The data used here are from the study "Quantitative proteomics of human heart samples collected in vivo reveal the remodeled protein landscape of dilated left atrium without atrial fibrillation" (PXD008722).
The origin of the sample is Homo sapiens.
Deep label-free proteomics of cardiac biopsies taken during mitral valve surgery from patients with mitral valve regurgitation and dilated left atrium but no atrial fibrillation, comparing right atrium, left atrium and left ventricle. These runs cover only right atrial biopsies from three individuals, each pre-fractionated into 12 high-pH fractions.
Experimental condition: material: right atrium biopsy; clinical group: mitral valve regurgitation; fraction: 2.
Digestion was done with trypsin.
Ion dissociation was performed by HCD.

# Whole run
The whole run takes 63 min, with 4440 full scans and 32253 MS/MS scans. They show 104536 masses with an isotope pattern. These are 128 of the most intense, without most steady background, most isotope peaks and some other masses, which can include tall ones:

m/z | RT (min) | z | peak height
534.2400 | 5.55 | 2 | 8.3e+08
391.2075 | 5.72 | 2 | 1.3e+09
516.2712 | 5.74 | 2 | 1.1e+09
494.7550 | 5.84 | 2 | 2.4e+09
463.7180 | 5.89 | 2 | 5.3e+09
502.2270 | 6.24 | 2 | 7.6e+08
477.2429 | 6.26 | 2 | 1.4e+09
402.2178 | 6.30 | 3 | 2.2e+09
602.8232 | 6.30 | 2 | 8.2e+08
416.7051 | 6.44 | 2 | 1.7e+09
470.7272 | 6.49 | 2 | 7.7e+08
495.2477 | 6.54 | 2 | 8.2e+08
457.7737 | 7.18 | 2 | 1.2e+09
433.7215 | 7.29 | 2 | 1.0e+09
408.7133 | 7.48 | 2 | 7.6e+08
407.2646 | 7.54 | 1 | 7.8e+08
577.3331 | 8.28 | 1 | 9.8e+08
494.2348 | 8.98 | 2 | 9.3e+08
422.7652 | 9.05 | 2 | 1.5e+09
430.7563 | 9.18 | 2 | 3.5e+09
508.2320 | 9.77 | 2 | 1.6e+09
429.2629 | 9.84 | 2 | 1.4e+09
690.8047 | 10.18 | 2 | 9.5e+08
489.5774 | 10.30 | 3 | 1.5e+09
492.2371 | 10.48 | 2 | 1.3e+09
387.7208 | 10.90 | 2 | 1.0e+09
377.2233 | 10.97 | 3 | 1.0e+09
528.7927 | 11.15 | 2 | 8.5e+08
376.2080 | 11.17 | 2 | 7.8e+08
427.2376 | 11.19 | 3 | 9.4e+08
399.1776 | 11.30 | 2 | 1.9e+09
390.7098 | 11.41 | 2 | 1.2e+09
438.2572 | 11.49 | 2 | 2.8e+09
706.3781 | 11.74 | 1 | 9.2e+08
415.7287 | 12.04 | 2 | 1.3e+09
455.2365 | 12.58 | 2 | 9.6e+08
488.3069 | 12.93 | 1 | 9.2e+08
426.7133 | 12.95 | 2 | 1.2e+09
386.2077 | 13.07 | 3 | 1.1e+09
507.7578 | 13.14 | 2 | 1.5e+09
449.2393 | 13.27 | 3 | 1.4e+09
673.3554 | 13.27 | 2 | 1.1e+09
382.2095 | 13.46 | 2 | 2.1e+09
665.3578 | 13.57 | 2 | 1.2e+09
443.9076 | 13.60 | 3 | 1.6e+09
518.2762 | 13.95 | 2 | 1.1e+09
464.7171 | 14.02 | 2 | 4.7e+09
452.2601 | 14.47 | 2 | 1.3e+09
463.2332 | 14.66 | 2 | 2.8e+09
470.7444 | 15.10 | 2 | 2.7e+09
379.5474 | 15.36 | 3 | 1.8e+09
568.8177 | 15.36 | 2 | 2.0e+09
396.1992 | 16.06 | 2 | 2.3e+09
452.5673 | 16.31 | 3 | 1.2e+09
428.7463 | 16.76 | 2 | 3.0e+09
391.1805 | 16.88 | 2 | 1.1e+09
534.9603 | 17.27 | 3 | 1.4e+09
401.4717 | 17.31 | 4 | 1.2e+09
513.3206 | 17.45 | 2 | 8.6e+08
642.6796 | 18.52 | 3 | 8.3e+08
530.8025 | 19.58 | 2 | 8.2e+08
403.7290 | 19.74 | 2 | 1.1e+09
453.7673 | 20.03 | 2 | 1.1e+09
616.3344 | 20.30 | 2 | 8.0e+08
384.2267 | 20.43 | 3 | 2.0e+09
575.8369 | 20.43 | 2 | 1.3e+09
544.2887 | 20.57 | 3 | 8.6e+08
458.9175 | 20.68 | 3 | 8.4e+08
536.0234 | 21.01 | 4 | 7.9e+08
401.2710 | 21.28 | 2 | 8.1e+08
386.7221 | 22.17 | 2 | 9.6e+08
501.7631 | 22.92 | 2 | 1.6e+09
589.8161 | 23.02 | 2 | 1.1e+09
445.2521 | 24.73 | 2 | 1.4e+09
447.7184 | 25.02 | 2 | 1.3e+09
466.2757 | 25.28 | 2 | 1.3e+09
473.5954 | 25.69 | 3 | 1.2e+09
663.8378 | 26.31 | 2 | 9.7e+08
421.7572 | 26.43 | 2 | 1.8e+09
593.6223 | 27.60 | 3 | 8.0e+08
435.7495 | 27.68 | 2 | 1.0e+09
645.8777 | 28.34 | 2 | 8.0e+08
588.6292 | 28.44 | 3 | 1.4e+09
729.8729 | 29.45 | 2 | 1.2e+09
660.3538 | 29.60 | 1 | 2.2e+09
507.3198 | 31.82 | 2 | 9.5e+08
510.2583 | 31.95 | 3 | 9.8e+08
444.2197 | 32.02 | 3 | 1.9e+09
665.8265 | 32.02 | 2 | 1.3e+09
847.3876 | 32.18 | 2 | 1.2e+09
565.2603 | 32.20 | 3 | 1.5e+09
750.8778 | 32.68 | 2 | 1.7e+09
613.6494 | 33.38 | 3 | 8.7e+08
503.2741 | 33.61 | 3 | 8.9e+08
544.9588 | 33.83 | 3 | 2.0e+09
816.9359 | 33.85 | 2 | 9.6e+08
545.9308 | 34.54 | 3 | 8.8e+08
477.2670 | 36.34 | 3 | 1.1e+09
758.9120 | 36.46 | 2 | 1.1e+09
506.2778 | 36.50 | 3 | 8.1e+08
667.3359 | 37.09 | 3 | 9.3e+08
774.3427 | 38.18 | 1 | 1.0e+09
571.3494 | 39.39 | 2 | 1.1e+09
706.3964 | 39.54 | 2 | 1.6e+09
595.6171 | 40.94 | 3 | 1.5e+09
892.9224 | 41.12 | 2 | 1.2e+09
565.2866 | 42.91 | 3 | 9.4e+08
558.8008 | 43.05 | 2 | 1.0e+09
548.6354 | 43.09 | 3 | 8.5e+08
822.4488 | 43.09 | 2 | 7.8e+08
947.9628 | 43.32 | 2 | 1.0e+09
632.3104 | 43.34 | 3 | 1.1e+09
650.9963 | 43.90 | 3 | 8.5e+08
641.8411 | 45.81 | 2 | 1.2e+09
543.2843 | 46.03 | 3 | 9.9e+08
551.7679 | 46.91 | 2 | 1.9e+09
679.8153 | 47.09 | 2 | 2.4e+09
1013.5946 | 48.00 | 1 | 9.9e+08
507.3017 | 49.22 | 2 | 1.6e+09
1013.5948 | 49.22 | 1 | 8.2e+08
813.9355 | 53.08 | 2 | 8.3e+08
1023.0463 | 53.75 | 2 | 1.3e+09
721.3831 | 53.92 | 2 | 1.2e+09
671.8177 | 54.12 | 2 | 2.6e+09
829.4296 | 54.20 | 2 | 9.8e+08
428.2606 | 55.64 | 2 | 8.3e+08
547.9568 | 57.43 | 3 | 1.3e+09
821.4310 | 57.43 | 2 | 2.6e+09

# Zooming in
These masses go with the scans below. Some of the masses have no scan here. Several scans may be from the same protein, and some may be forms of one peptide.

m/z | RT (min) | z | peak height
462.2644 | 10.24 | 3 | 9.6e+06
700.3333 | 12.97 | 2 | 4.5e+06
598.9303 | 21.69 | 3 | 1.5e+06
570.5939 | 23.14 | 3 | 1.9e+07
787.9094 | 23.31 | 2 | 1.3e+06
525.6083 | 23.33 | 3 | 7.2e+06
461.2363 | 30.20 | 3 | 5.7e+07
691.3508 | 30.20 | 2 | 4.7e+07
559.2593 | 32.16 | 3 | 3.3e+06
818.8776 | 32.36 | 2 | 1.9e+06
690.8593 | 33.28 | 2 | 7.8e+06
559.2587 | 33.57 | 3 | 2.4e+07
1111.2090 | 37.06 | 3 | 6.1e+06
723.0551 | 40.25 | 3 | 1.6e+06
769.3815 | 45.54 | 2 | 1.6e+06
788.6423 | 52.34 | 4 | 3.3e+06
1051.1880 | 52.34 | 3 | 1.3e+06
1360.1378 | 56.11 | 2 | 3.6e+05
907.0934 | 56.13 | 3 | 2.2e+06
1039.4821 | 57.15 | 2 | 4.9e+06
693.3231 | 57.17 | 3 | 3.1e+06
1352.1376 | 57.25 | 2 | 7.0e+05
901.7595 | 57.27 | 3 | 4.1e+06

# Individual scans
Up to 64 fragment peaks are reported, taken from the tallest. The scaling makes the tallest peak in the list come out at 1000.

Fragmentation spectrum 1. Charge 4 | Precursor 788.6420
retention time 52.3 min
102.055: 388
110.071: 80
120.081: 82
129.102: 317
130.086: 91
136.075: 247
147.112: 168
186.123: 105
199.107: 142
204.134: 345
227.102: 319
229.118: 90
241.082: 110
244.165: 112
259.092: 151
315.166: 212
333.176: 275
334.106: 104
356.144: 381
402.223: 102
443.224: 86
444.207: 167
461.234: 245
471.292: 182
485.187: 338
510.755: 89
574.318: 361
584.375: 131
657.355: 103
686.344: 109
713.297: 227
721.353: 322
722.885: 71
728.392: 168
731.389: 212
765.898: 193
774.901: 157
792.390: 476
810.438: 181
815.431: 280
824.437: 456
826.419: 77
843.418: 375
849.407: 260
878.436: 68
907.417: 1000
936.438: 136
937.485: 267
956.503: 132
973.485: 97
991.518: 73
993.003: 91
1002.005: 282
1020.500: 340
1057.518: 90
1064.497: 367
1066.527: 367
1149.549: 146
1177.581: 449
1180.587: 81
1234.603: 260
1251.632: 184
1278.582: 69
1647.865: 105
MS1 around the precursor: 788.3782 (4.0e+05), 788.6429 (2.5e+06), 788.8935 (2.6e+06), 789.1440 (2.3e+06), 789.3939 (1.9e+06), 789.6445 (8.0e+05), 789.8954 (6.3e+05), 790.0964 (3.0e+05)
Plausible peptides:
* ADLRETYSQLGKVSVPEEELDAM[+15.9949]LQEGK (0.99)
Fragment ions: imm(E) 102.06 | y1-H2O 129.10 | y1-NH3 130.09 | imm(Y) 136.08 | y1 147.11 | y2-H2O 186.12 | internal PE-CO 199.11 | y2 204.13 | internal PE 227.10 | internal DL 229.12 | internal EE-H2O 241.08 | internal EE 259.09 | y3-H2O 315.17 | y3 333.18 | internal DAM[+15.9949] 334.11 | internal PEE 356.14 | y4-H2O 443.22 | y4-NH3 444.21 | y4 461.23 | internal PEEE 485.19 | y9^2 510.76 | y5 574.32 | y6-CH4SO 657.36 | b6 686.34 | internal PEEELD 713.30 | y6 721.35 | y7-CH4SO 728.39 | b13^2 731.39 | b14-H2O^2 765.90 | b14^2 774.90 | y7 792.39 | b15-H2O^2 815.43 | b15^2 824.44 | y8-CH4SO 843.42 | b7 849.41 | y8 907.42 | b8 936.44 | b17^2 937.49 | y9-CH4SO 956.50 | b18-H2O^2 993.00 | b18^2 1002.01 | y9 1020.50 | b19-H2O^2 1057.52 | b9 1064.50 | b19^2 1066.53 | y10 1149.55 | b10 1177.58 | b21^2 1180.59 | b11 1234.60 | y11 1278.58 | b15 1647.87

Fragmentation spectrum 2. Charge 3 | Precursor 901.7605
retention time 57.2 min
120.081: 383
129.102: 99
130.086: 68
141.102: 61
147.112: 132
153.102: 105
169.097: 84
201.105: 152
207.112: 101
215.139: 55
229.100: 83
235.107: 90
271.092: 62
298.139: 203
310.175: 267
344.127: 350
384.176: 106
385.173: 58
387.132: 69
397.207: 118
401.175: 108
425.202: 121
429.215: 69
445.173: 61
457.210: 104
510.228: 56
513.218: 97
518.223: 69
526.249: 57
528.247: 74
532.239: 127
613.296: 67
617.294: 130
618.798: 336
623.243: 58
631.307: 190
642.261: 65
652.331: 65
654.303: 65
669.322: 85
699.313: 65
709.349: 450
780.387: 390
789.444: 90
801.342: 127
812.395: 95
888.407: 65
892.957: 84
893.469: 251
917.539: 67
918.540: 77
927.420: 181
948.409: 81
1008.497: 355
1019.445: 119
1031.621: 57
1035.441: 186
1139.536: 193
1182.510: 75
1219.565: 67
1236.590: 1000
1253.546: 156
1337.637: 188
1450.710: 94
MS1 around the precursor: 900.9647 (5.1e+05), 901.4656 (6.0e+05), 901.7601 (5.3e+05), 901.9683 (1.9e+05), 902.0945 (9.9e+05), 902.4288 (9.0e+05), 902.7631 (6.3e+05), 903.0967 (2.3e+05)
Plausible peptides:
* FSPAEVEQM[+15.9949]FALTPMDLAGNIDYK (0.99)
Fragment ions: imm(F) 120.08 | y1-H2O 129.10 | y1-NH3 130.09 | internal PA-CO 141.10 | y1 147.11 | internal PA 169.10 | internal PM-CO 201.11 | a2 207.11 | internal LT 215.14 | internal PM 229.10 | b2 235.11 | internal PAE 298.14 | y2 310.18 | internal PMD 344.13 | internal SPAE 385.17 | internal PAEV 397.21 | y3 425.20 | internal TPMD 445.17 | internal PMDL 457.21 | internal PAEVE 526.25 | internal PMDLA 528.25 | b5 532.24 | b6-H2O 613.30 | y11^2 618.80 | b6 631.31 | y5 652.33 | internal PAEVEQ 654.30 | y12^2 669.32 | y6 709.35 | y7 780.39 | b8 888.41 | y8 893.47 | y9 1008.50 | b9 1035.44 | y10 1139.54 | b10 1182.51 | y11-NH3 1219.57 | y11 1236.59 | b11 1253.55 | y12 1337.64 | y13 1450.71

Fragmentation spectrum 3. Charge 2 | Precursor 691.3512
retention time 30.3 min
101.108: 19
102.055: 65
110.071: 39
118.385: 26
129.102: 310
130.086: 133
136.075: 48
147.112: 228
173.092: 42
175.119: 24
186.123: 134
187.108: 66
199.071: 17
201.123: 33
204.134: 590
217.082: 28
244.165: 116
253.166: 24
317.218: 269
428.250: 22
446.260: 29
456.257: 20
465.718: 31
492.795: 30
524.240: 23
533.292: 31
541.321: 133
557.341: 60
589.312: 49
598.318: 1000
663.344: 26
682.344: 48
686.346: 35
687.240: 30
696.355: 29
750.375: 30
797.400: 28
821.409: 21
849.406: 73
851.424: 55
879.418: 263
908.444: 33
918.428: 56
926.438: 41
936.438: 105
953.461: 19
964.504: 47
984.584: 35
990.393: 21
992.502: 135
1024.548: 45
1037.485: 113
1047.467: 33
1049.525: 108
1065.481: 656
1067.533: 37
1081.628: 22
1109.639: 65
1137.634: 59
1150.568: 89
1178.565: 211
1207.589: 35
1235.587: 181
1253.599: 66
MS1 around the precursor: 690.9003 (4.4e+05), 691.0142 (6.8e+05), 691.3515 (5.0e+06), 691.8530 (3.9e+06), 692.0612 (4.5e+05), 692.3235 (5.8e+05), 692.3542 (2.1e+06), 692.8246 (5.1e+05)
Relative to scan 1, the neutral mass is about 1769.85 Da lighter. Shared peaks include that scan's b6, b7, b8, y1 and y2.
Plausible peptides:
* ADLRETYSQ[+0.9840]LGK (0.99)
Fragment ions: imm(K) 101.11 | imm(E) 102.06 | y1-H2O 129.10 | y1-NH3 130.09 | imm(Y) 136.08 | y1 147.11 | y2-H2O 186.12 | y2-NH3 187.11 | internal SQ[+0.9840]-H2O 199.07 | y2 204.13 | internal SQ[+0.9840] 217.08 | y3 317.22 | y4-H2O 428.25 | y4 446.26 | b4 456.26 | b9-H2O^2 524.24 | y5 533.29 | y10-H2O^2 589.31 | y10^2 598.32 | prec-H2O^2 682.34 | b6 686.35 | y6 696.36 | y7 797.40 | a7 821.41 | b7 849.41 | a8 908.44 | b8-H2O 918.43 | y8 926.44 | b8 936.44 | a9 1037.49 | b9-H2O 1047.47 | b9 1065.48 | a10 1150.57 | b10 1178.57 | a11 1207.59 | b11 1235.59

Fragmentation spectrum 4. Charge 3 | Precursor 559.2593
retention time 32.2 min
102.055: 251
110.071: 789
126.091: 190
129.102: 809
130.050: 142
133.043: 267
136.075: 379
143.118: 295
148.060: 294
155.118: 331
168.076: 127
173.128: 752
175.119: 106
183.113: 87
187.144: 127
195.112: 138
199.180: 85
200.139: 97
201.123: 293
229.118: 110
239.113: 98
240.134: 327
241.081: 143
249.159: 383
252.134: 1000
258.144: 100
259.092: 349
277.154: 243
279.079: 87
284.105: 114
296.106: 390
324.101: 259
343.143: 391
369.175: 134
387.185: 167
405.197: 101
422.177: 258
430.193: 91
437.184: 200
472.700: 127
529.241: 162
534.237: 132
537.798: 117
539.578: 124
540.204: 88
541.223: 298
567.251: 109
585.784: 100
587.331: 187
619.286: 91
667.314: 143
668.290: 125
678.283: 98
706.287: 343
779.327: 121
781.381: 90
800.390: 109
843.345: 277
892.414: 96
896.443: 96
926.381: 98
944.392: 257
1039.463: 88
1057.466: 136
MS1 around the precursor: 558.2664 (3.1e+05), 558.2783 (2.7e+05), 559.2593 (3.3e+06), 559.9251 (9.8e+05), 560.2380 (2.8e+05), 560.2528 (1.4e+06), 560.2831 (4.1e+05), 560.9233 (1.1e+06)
Plausible peptides:
* S[-18.0106]LC[+57.0215]YIITHGDEKEE (0.90)
Fragment ions: imm(E) 102.06 | imm(H) 110.07 | y1-H2O 130.05 | imm(C(cam)) 133.04 | imm(Y) 136.08 | y1 148.06 | a2 155.12 | b2 183.11 | y2-H2O 259.09 | b3 343.14 | y3-H2O 387.19 | y3 405.20 | y7^2 422.18 | internal GDEK 430.19 | internal LC[+57.0215]Y 437.18 | y8^2 472.70 | y9^2 529.24 | y4 534.24 | y10^2 585.78 | b5 619.29 | y11^2 667.31 | y6 706.29 | y7 843.35 | y8-H2O 926.38 | y8 944.39 | y9-H2O 1039.46

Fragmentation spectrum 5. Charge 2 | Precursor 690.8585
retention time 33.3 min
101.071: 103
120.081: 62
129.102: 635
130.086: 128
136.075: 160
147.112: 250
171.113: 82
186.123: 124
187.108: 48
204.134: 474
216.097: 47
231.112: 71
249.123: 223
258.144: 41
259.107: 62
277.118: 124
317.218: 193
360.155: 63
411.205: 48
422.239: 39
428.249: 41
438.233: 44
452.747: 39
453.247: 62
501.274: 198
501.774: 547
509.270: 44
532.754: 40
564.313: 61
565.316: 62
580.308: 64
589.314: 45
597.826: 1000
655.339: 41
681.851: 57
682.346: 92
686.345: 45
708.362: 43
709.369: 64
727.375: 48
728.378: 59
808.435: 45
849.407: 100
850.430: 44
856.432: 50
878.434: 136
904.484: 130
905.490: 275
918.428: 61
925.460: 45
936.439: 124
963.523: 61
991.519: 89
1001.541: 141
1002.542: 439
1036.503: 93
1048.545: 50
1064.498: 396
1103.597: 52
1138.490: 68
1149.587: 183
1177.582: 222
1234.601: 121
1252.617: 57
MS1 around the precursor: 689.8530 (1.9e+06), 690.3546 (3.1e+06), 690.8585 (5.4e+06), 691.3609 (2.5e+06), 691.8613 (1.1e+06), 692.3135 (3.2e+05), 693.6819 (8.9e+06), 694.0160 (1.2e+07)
Compared with scan 3, this peptide measures about 0.99 Da lighter. Shared peaks include scan 3's b6, b7, b8, y1, y2 and y3. Shifted by that mass, divided by the ion's charge: scan 3's b9 to 1064.50, b10 to 1177.58, b11 to 1234.60, y8 to 925.46, y10^2 to 597.83.
Plausible peptides:
* ADLRETYSQLGK (0.99)
Fragment ions: imm(Q) 101.07 | y1-H2O 129.10 | y1-NH3 130.09 | imm(Y) 136.08 | y1 147.11 | internal LG 171.11 | y2-H2O 186.12 | y2-NH3 187.11 | y2 204.13 | internal SQ 216.10 | y3 317.22 | y4-NH3 428.25 | b9^2 532.75 | y10-NH3^2 589.31 | y10^2 597.83 | y11^2 655.34 | prec-H2O^2 681.85 | prec-NH3^2 682.35 | b6 686.35 | b7 849.41 | b8-H2O 918.43 | y8 925.46 | b8 936.44 | a9 1036.50 | b9 1064.50 | a10 1149.59 | b10 1177.58 | b11 1234.60

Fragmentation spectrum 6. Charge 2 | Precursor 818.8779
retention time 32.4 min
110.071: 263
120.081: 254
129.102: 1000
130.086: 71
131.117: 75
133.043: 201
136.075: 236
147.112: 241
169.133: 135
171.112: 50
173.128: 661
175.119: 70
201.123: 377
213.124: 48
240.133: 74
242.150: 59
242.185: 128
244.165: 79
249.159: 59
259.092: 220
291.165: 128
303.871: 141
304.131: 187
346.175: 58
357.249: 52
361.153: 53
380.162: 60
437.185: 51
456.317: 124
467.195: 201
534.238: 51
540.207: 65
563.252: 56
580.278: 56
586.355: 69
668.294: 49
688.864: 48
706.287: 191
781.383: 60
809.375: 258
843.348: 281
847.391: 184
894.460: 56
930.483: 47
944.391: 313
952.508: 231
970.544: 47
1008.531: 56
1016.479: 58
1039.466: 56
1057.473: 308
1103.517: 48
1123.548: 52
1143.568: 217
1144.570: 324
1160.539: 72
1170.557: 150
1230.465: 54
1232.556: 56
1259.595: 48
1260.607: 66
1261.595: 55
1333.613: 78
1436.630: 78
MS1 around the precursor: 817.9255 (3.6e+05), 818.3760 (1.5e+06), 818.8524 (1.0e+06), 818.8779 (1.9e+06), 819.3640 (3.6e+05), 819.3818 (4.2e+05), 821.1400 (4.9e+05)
Compared with scan 4, this peptide measures about 39.01 Da lighter. The peaks in common include scan 4's y4, y6, y7 and y8. Moved by the same mass: scan 4's b3 to 304.13, b5 to 580.28.
Plausible peptides:
* SLCYIITHGDEKEE (0.99)
Fragment ions: imm(H) 110.07 | imm(Y) 136.08 | a2 173.13 | b2 201.12 | y2-H2O 259.09 | b3 304.13 | internal LCY 380.16 | b4 467.20 | y4 534.24 | b5 580.28 | y6 706.29 | y7 843.35 | y8 944.39 | y9-H2O 1039.47 | y9 1057.47 | b10 1103.52 | y10 1170.56 | b11 1232.56 | y11 1333.61 | y12 1436.63

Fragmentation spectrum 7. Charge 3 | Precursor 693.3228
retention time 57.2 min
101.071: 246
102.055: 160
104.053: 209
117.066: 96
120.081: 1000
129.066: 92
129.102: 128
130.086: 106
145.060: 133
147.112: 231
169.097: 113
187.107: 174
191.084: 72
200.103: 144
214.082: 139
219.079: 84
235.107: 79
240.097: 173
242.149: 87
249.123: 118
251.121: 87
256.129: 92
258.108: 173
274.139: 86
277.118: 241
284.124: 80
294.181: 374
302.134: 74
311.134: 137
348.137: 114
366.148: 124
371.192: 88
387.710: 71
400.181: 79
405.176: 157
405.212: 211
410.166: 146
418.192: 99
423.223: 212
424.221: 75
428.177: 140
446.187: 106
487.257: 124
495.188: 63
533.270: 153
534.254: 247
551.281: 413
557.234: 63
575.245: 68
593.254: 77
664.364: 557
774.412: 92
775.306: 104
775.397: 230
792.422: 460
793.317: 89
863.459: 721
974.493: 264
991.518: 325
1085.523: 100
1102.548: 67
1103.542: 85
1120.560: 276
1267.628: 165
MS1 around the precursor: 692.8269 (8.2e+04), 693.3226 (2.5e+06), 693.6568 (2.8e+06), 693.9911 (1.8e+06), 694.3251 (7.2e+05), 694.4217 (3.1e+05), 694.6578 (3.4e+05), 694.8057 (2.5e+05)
Plausible peptides:
* GSSN[+0.9840]VFSMFEQAQIQEFK (0.98)
Fragment ions: imm(Q) 101.07 | imm(E) 102.06 | imm(M) 104.05 | a2 117.07 | imm(F) 120.08 | y1-H2O 129.10 | y1-NH3 130.09 | b2 145.06 | y1 147.11 | internal SM-CO 191.08 | internal QA 200.10 | b3-H2O 214.08 | internal SM 219.08 | internal FS 235.11 | internal EQ-H2O 240.10 | internal QI 242.15 | internal FE-CO 249.12 | internal EQ 258.11 | internal FE 277.12 | internal SN[+0.9840]V-H2O 284.12 | y2 294.18 | internal SN[+0.9840]V 302.13 | internal FSM-H2O 348.14 | internal FSM 366.15 | internal IQE 371.19 | y6-H2O^2 387.71 | internal FEQ 405.18 | y3-H2O 405.21 | a5 418.19 | y3 423.22 | b5-H2O 428.18 | b5 446.19 | y8-H2O^2 487.26 | internal SMFE 495.19 | y4-H2O 533.27 | y4-NH3 534.25 | y4 551.28 | b6-H2O 575.25 | b6 593.25 | y5 664.36 | y6-H2O 774.41 | y6-NH3 775.40 | y6 792.42 | b8-H2O 793.32 | y7 863.46 | y8-NH3 974.49 | y8 991.52 | y9-H2O 1102.55 | y9-NH3 1103.54 | y9 1120.56 | y10 1267.63

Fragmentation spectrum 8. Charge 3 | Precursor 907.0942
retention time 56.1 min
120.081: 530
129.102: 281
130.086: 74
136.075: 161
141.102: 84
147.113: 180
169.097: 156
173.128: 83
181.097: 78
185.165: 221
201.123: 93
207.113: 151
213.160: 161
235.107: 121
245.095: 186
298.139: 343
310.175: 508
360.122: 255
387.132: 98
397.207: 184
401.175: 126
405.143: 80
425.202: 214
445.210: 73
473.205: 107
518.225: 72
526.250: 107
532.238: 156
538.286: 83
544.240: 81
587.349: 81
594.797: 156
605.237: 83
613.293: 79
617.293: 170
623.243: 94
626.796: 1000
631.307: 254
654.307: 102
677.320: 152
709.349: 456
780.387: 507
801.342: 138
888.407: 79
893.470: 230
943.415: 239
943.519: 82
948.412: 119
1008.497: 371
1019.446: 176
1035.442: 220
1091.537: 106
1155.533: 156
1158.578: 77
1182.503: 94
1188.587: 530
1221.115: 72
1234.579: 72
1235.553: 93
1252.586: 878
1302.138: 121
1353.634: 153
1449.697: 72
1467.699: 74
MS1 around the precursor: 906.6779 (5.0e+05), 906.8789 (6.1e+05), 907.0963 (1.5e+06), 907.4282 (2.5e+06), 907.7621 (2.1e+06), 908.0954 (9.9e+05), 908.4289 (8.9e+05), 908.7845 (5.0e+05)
Compared with scan 2, this peptide measures about 16.00 Da heavier. Shared peaks include scan 2's b10, y1, y2, y3, y6, y7, y8 and y9. Shifted by that mass, divided by the ion's charge: scan 2's y10 to 1155.53, y11 to 1252.59, y11^2 to 626.80, y12 to 1353.63, y12^2 to 677.32.
Plausible peptides:
* FSPAEVEQM[+15.9949]FALTPM[+15.9949]DLAGNIDYK (0.99)
Fragment ions: imm(F) 120.08 | y1-H2O 129.10 | y1-NH3 130.09 | imm(Y) 136.08 | internal PA-CO 141.10 | y1 147.11 | internal PA 169.10 | a2 207.11 | b2 235.11 | internal PM[+15.9949] 245.10 | internal PAE 298.14 | y2 310.18 | internal PM[+15.9949]D 360.12 | internal EQM[+15.9949]-H2O 387.13 | internal PAEV 397.21 | internal EQM[+15.9949] 405.14 | y3 425.20 | internal PM[+15.9949]DL 473.21 | internal PAEVE 526.25 | b5 532.24 | y4 538.29 | internal PM[+15.9949]DLA 544.24 | y11-CH4SO^2 594.80 | b6-H2O 613.29 | y11^2 626.80 | b6 631.31 | internal PAEVEQ 654.31 | y12^2 677.32 | y6 709.35 | y7 780.39 | b8 888.41 | y8 893.47 | y9 1008.50 | b9 1035.44 | y10-CH4SO 1091.54 | y10 1155.53 | b10 1182.50 | y11-CH4SO 1188.59 | y11-H2O 1234.58 | y11 1252.59 | y12 1353.63

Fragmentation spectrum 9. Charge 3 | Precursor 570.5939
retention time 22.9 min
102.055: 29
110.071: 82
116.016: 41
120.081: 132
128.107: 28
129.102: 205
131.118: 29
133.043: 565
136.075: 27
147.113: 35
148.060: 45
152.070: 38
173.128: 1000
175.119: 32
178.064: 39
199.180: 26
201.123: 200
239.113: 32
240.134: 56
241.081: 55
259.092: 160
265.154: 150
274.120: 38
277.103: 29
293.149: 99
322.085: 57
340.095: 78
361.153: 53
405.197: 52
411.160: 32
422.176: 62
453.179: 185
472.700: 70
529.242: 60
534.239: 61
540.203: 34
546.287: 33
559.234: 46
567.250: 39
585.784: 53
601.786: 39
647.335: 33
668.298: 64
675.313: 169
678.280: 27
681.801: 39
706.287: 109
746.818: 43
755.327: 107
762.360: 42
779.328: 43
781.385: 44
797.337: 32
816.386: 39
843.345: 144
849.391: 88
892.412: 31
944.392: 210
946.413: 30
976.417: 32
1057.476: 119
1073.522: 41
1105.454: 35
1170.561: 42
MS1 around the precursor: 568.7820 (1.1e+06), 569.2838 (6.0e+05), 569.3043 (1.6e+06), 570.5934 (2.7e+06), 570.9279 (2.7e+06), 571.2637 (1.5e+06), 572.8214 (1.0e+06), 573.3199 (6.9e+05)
Plausible peptides: unknown

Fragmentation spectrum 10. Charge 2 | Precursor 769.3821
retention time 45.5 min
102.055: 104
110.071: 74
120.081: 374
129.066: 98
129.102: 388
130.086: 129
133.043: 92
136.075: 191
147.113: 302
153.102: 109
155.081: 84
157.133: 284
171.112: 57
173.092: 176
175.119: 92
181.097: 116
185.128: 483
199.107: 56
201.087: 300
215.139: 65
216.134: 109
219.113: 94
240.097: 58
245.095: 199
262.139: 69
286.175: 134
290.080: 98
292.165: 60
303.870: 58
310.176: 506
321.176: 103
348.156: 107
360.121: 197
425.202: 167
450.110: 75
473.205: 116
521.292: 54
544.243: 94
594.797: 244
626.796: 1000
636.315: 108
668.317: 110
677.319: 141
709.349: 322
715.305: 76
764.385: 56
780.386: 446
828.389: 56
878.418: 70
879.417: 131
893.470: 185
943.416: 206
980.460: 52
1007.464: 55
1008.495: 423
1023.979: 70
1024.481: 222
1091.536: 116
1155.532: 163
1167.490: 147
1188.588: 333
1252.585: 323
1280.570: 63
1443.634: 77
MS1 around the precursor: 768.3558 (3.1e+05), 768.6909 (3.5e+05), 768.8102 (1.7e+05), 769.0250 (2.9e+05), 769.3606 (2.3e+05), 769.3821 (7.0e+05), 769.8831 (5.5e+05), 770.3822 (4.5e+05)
Relative to scan 2, the neutral mass is about 1165.51 Da lighter. Recurring here: scan 2's y1, y2, y3, y6, y7, y8 and y9.
Plausible peptides:
* ALTPM[+15.9949]DLAGNIDYK (0.99)
Fragment ions: internal AG 129.07 | y1-H2O 129.10 | y1-NH3 130.09 | imm(Y) 136.08 | y1 147.11 | a2 157.13 | internal TP-CO 171.11 | internal TP-H2O 181.10 | b2 185.13 | internal TP 199.11 | internal LT 215.14 | internal PM[+15.9949] 245.10 | b3 286.18 | y2-H2O 292.17 | y2 310.18 | internal PM[+15.9949]D 360.12 | y3 425.20 | internal PM[+15.9949]DL 473.21 | internal PM[+15.9949]DLA 544.24 | y11-CH4SO^2 594.80 | y11^2 626.80 | y12-H2O^2 668.32 | y12^2 677.32 | y6 709.35 | y7 780.39 | y8 893.47 | y9 1008.50 | y10-CH4SO 1091.54 | y10 1155.53 | y11-CH4SO 1188.59 | y11 1252.59

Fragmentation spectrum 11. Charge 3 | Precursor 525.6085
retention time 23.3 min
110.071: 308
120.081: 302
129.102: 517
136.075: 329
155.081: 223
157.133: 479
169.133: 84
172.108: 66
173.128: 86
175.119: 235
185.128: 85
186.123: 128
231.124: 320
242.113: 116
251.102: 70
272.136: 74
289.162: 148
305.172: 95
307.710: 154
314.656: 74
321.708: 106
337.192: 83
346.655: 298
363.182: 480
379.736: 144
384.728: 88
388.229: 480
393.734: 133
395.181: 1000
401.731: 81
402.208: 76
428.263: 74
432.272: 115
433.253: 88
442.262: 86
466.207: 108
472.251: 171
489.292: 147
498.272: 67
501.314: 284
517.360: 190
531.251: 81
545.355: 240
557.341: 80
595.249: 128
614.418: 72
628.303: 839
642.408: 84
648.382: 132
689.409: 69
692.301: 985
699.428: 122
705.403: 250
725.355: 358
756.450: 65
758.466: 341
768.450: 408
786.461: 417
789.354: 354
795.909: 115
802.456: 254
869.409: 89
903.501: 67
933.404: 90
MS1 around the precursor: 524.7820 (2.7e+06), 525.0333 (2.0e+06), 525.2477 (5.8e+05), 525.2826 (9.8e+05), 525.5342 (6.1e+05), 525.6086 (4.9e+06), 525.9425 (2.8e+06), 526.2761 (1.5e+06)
Plausible peptides:
* RFKIPGSPPESM[+15.9949]GR (0.99)
Fragment ions: imm(F) 120.08 | y1 175.12 | internal PGS 242.11 | y6-CH4SO^2 314.66 | b5^2 321.71 | y6^2 346.66 | y7-CH4SO^2 363.18 | b7-H2O^2 384.73 | b7^2 393.73 | y7^2 395.18 | y4-CH4SO 402.21 | b3 432.27 | b8-H2O^2 433.25 | b8^2 442.26 | y4 466.21 | a4 517.36 | y5-CH4SO 531.25 | b4 545.36 | y5 595.25 | y6-CH4SO 628.30 | b5 642.41 | y6 692.30 | b6 699.43 | y7-CH4SO 725.36 | a7 758.47 | b7-H2O 768.45 | b7 786.46 | y7 789.35 | y9-CH4SO 869.41 | y9 933.40
Looks chimeric with: ALGKHPVSC[+57.0215]KDTPGFIVNR/4 at m/z 524.78, with b2 185.13 | y2 289.16 | y3 388.23 | y4 501.31 | y5 648.38 | y6 705.40 | y7 802.46 | y8 903.50

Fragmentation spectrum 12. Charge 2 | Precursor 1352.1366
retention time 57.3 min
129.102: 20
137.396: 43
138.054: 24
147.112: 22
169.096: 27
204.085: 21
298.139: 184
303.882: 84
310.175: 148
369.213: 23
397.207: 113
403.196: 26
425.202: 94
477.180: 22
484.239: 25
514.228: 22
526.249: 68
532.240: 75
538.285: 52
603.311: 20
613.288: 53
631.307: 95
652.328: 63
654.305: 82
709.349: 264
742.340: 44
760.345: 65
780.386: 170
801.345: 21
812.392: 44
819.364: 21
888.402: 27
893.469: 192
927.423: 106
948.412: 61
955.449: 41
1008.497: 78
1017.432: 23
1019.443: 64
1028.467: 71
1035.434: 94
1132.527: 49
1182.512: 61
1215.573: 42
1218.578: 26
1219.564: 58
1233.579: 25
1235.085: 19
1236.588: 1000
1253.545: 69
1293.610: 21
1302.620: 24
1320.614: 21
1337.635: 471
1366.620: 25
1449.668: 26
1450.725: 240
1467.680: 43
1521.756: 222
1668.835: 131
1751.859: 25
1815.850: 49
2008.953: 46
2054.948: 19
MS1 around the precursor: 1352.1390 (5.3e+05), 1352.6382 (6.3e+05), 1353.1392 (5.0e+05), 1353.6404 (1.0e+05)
Same neutral mass as scan 2, in a different charge state and at about the same time. Recurring here: that scan's y5, y6, y7, y8, y9, y11, y12 and y13.
Plausible peptides:
* FSPAEVEQM[+15.9949]FALTPMDLAGNIDYK (0.99)
Fragment ions: y1-H2O 129.10 | y1 147.11 | internal PA 169.10 | internal PAE 298.14 | y2 310.18 | internal PAEV 397.21 | b4 403.20 | y3 425.20 | b5-H2O 514.23 | internal PAEVE 526.25 | b5 532.24 | y4 538.29 | a6 603.31 | b6 631.31 | y5 652.33 | internal PAEVEQ 654.31 | y6 709.35 | b7-H2O 742.34 | b7 760.35 | y7 780.39 | b8 888.40 | y8 893.47 | y9 1008.50 | b9-H2O 1017.43 | y18-NH3^2 1028.47 | b9 1035.43 | b10 1182.51 | y11-H2O 1218.58 | y11-NH3 1219.56 | y22^2 1235.09 | y11 1236.59 | b11 1253.55 | y12-NH3 1320.61 | y12 1337.64 | b12 1366.62 | b13-H2O 1449.67 | y13 1450.73 | b13 1467.68 | y14 1521.76 | y15 1668.84 | y16-CH4SO 1751.86 | y16 1815.85 | y18-CH4SO 2008.95 | y18-H2O 2054.95

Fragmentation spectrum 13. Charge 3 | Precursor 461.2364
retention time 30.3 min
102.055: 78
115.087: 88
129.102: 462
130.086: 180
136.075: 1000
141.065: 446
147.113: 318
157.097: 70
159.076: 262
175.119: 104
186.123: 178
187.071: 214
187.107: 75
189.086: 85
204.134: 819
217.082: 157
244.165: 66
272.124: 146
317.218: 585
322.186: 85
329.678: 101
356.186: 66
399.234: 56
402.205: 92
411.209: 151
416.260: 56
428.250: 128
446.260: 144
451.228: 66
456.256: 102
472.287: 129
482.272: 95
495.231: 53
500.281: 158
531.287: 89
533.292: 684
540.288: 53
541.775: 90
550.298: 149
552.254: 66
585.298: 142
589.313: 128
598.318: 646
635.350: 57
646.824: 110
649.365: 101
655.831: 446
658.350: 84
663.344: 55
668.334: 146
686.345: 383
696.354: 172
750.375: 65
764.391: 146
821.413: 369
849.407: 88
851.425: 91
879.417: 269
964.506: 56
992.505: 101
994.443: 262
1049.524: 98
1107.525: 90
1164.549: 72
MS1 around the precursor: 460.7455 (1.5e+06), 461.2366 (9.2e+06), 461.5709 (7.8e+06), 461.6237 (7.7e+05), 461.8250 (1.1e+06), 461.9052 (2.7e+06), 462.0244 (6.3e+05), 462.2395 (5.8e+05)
Same neutral mass as scan 3, in a different charge state and at about the same time. Shared peaks include scan 3's b7, y1, y2, y3, y4, y5, y6 and y10^2.
Plausible peptides:
* ADLRETYSQ[+0.9840]LGK (0.99)
Fragment ions: imm(E) 102.06 | y1-H2O 129.10 | y1-NH3 130.09 | imm(Y) 136.08 | y1 147.11 | a2 159.08 | y2-H2O 186.12 | b2 187.07 | y2-NH3 187.11 | internal SQ[+0.9840]-CO 189.09 | y2 204.13 | internal SQ[+0.9840] 217.08 | y3 317.22 | internal LRE 399.23 | y4-H2O 428.25 | y4 446.26 | b4 456.26 | internal LRET 500.28 | y5 533.29 | y9^2 541.78 | b5 585.30 | y10-H2O^2 589.31 | y10^2 598.32 | y11-H2O^2 646.82 | y11^2 655.83 | a6 658.35 | b6-H2O 668.33 | b6 686.35 | y6 696.35 | a7 821.41 | b7 849.41

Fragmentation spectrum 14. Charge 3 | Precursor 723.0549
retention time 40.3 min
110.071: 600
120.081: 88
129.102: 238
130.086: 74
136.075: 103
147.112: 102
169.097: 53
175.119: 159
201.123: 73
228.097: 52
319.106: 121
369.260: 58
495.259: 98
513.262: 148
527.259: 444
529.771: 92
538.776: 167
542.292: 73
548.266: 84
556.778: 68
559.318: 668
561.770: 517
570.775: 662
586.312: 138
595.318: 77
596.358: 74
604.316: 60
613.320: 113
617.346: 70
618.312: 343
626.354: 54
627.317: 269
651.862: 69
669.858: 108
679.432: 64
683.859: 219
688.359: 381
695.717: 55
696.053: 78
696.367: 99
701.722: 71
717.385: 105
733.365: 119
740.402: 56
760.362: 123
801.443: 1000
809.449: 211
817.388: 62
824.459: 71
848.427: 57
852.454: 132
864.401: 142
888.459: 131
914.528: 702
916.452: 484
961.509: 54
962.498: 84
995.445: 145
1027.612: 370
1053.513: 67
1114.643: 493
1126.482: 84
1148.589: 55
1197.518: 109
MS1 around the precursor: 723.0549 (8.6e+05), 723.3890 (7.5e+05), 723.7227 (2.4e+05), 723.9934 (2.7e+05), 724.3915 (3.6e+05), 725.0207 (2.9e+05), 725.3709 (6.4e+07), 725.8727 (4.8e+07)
Plausible peptides:
* M[+15.9949]LVREN[+0.9840]GVHSLIIEPVTSR (0.90)
Fragment ions: imm(H) 110.07 | y1 175.12 | internal SL 201.12 | internal LVR 369.26 | b9^2 527.26 | y5-NH3 542.29 | y5 559.32 | b10-H2O^2 561.77 | b10^2 570.78 | y11-H2O^2 617.35 | b11-H2O^2 618.31 | y11^2 626.35 | b11^2 627.32 | b12^2 683.86 | y6 688.36 | b6-CH4SO 696.37 | prec-CH4SO^3 701.72 | prec-NH3^3 717.39 | b13^2 740.40 | b6 760.36 | y7 801.44 | b7 817.39 | b8-CH4SO 852.45 | a8 888.46 | y8 914.53 | b8 916.45 | y9 1027.61 | b9 1053.51 | y10 1114.64

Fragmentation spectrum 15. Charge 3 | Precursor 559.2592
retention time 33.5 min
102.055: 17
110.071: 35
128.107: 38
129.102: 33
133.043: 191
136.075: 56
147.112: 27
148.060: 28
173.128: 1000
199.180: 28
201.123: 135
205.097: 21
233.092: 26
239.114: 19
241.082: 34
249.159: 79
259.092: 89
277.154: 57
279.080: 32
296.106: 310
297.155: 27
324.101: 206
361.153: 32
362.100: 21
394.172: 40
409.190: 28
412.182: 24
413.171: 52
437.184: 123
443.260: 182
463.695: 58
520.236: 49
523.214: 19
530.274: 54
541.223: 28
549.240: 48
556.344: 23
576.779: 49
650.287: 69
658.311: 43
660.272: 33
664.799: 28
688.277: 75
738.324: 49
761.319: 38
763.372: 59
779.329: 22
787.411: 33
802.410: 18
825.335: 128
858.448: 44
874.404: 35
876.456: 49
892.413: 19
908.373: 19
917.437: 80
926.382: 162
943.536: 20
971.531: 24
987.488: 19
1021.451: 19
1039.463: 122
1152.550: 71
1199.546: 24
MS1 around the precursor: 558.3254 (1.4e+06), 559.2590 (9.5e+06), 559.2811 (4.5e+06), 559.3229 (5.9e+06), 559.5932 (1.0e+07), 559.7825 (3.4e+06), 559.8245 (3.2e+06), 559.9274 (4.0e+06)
Plausible peptides:
* SLC[+57.0215]YIITHGDEKE[-18.0106]E (0.55)
* SLC[+57.0215]YIITHGD[-18.0106]EKEE (0.20)
* SLC[+57.0215]YIITHGDEKEE[-18.0106] (0.05)
* SLC[+57.0215]YIITHGDE[-18.0106]KEE (0.05)
Fragment ions (first sequence): imm(E) 102.06 | imm(H) 110.07 | imm(C(cam)) 133.04 | imm(Y) 136.08 | y1 148.06 | a2 173.13 | b2 201.12 | internal TH 239.11 | y2-H2O 241.08 | internal YI-CO 249.16 | y2 259.09 | internal YI 277.15 | internal C[+57.0215]Y-CO 296.11 | internal C[+57.0215]Y 324.10 | b3 361.15 | y7^2 413.17 | internal LC[+57.0215]Y 437.18 | y8^2 463.70 | y9^2 520.24 | y10^2 576.78 | y11^2 658.31 | y6 688.28 | y12^2 738.32 | y7 825.34 | y8-H2O 908.37 | y8 926.38 | y9-H2O 1021.45 | y9 1039.46 | y10 1152.55

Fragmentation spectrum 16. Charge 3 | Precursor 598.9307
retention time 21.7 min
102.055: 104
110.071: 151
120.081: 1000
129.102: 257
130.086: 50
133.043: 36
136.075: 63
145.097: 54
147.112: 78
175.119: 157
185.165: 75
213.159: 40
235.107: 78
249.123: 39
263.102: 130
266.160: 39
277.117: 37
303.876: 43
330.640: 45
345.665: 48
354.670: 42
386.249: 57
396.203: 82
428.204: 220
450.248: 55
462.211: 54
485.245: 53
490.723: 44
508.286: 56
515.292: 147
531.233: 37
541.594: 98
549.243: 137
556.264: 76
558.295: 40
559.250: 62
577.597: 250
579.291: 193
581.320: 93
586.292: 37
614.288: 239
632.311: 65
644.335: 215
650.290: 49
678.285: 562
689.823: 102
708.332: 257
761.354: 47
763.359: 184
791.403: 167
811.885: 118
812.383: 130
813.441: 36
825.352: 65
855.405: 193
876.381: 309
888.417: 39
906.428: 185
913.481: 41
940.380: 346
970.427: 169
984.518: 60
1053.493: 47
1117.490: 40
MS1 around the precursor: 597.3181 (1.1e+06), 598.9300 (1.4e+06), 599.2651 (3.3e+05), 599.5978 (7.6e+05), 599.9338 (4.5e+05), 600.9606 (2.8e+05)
Plausible peptides:
* RM[+15.9949]TGSEFDFEEM[+15.9949]KR (0.99)
Fragment ions: imm(E) 102.06 | imm(F) 120.08 | y1 175.12 | internal FD-CO 235.11 | internal EF-CO 249.12 | internal FD 263.10 | internal EF 277.12 | b6-H2O^2 330.64 | y5-H2O^2 345.67 | y5^2 354.67 | y3-CH4SO 386.25 | y6-CH4SO^2 396.20 | y6^2 428.20 | y3 450.25 | b4 462.21 | b5-CH4SO 485.25 | y4-CH4SO 515.29 | b5-H2O 531.23 | b5 549.24 | y8^2 559.25 | prec-CH4SO^3 577.60 | y4 579.29 | b6-CH4SO 614.29 | y5-CH4SO 644.34 | a6 650.29 | b6 678.29 | y5 708.33 | b7-CH4SO 761.35 | y6-CH4SO 791.40 | b7 825.35 | y6 855.41 | b8-CH4SO 876.38 | y7-CH4SO 906.43 | b8 940.38 | y7 970.43 | y8-CH4SO 1053.49 | y8 1117.49

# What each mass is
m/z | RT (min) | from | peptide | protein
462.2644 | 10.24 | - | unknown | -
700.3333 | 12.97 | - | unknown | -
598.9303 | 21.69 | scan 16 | RM[+15.9949]TGSEFDFEEM[+15.9949]KR | GDI2
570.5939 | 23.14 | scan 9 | unknown | -
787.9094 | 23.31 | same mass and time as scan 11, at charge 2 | RFKIPGSPPESM[+15.9949]GR | GDI2
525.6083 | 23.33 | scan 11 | RFKIPGSPPESM[+15.9949]GR | GDI2
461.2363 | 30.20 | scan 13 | ADLRETYSQ[+0.9840]LGK | MYL7
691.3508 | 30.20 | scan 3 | ADLRETYSQ[+0.9840]LGK | MYL7
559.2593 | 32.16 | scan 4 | S[-18.0106]LC[+57.0215]YIITHGDEKEE | MYL7
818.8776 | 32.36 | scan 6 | SLCYIITHGDEKEE | MYL7
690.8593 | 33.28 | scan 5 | ADLRETYSQLGK | MYL7
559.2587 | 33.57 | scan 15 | SLC[+57.0215]YIITHGDEKE[-18.0106]E (site uncertain) | MYL7
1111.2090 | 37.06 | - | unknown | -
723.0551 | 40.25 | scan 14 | M[+15.9949]LVREN[+0.9840]GVHSLIIEPVTSR | PALLD
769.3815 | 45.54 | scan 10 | ALTPM[+15.9949]DLAGNIDYK | MYL7
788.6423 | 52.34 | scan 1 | ADLRETYSQLGKVSVPEEELDAM[+15.9949]LQEGK | MYL7
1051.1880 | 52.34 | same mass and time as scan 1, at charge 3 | ADLRETYSQLGKVSVPEEELDAM[+15.9949]LQEGK | MYL7
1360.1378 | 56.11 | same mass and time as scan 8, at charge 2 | FSPAEVEQM[+15.9949]FALTPM[+15.9949]DLAGNIDYK | MYL7
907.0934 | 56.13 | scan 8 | FSPAEVEQM[+15.9949]FALTPM[+15.9949]DLAGNIDYK | MYL7
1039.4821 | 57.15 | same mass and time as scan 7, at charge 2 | GSSN[+0.9840]VFSMFEQAQIQEFK | MYL7
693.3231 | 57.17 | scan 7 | GSSN[+0.9840]VFSMFEQAQIQEFK | MYL7
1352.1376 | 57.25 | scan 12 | FSPAEVEQM[+15.9949]FALTPMDLAGNIDYK | MYL7
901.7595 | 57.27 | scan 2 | FSPAEVEQM[+15.9949]FALTPMDLAGNIDYK | MYL7

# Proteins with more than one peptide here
- Scans 1, 2, 3, 4, 5, 6, 7, 8, 10, 12, 13 and 15: 6 peptides of Myosin regulatory light chain 2, atrial isoform (MYL7, Q01449). These scans cover residues 21-38, 55-82 and 138-175 of its 175 residues.
- Scans 11 and 16: 2 peptides of Rab GDP dissociation inhibitor beta (GDI2, P50395). These scans cover residues 55-68 and 423-436 of its 445 residues.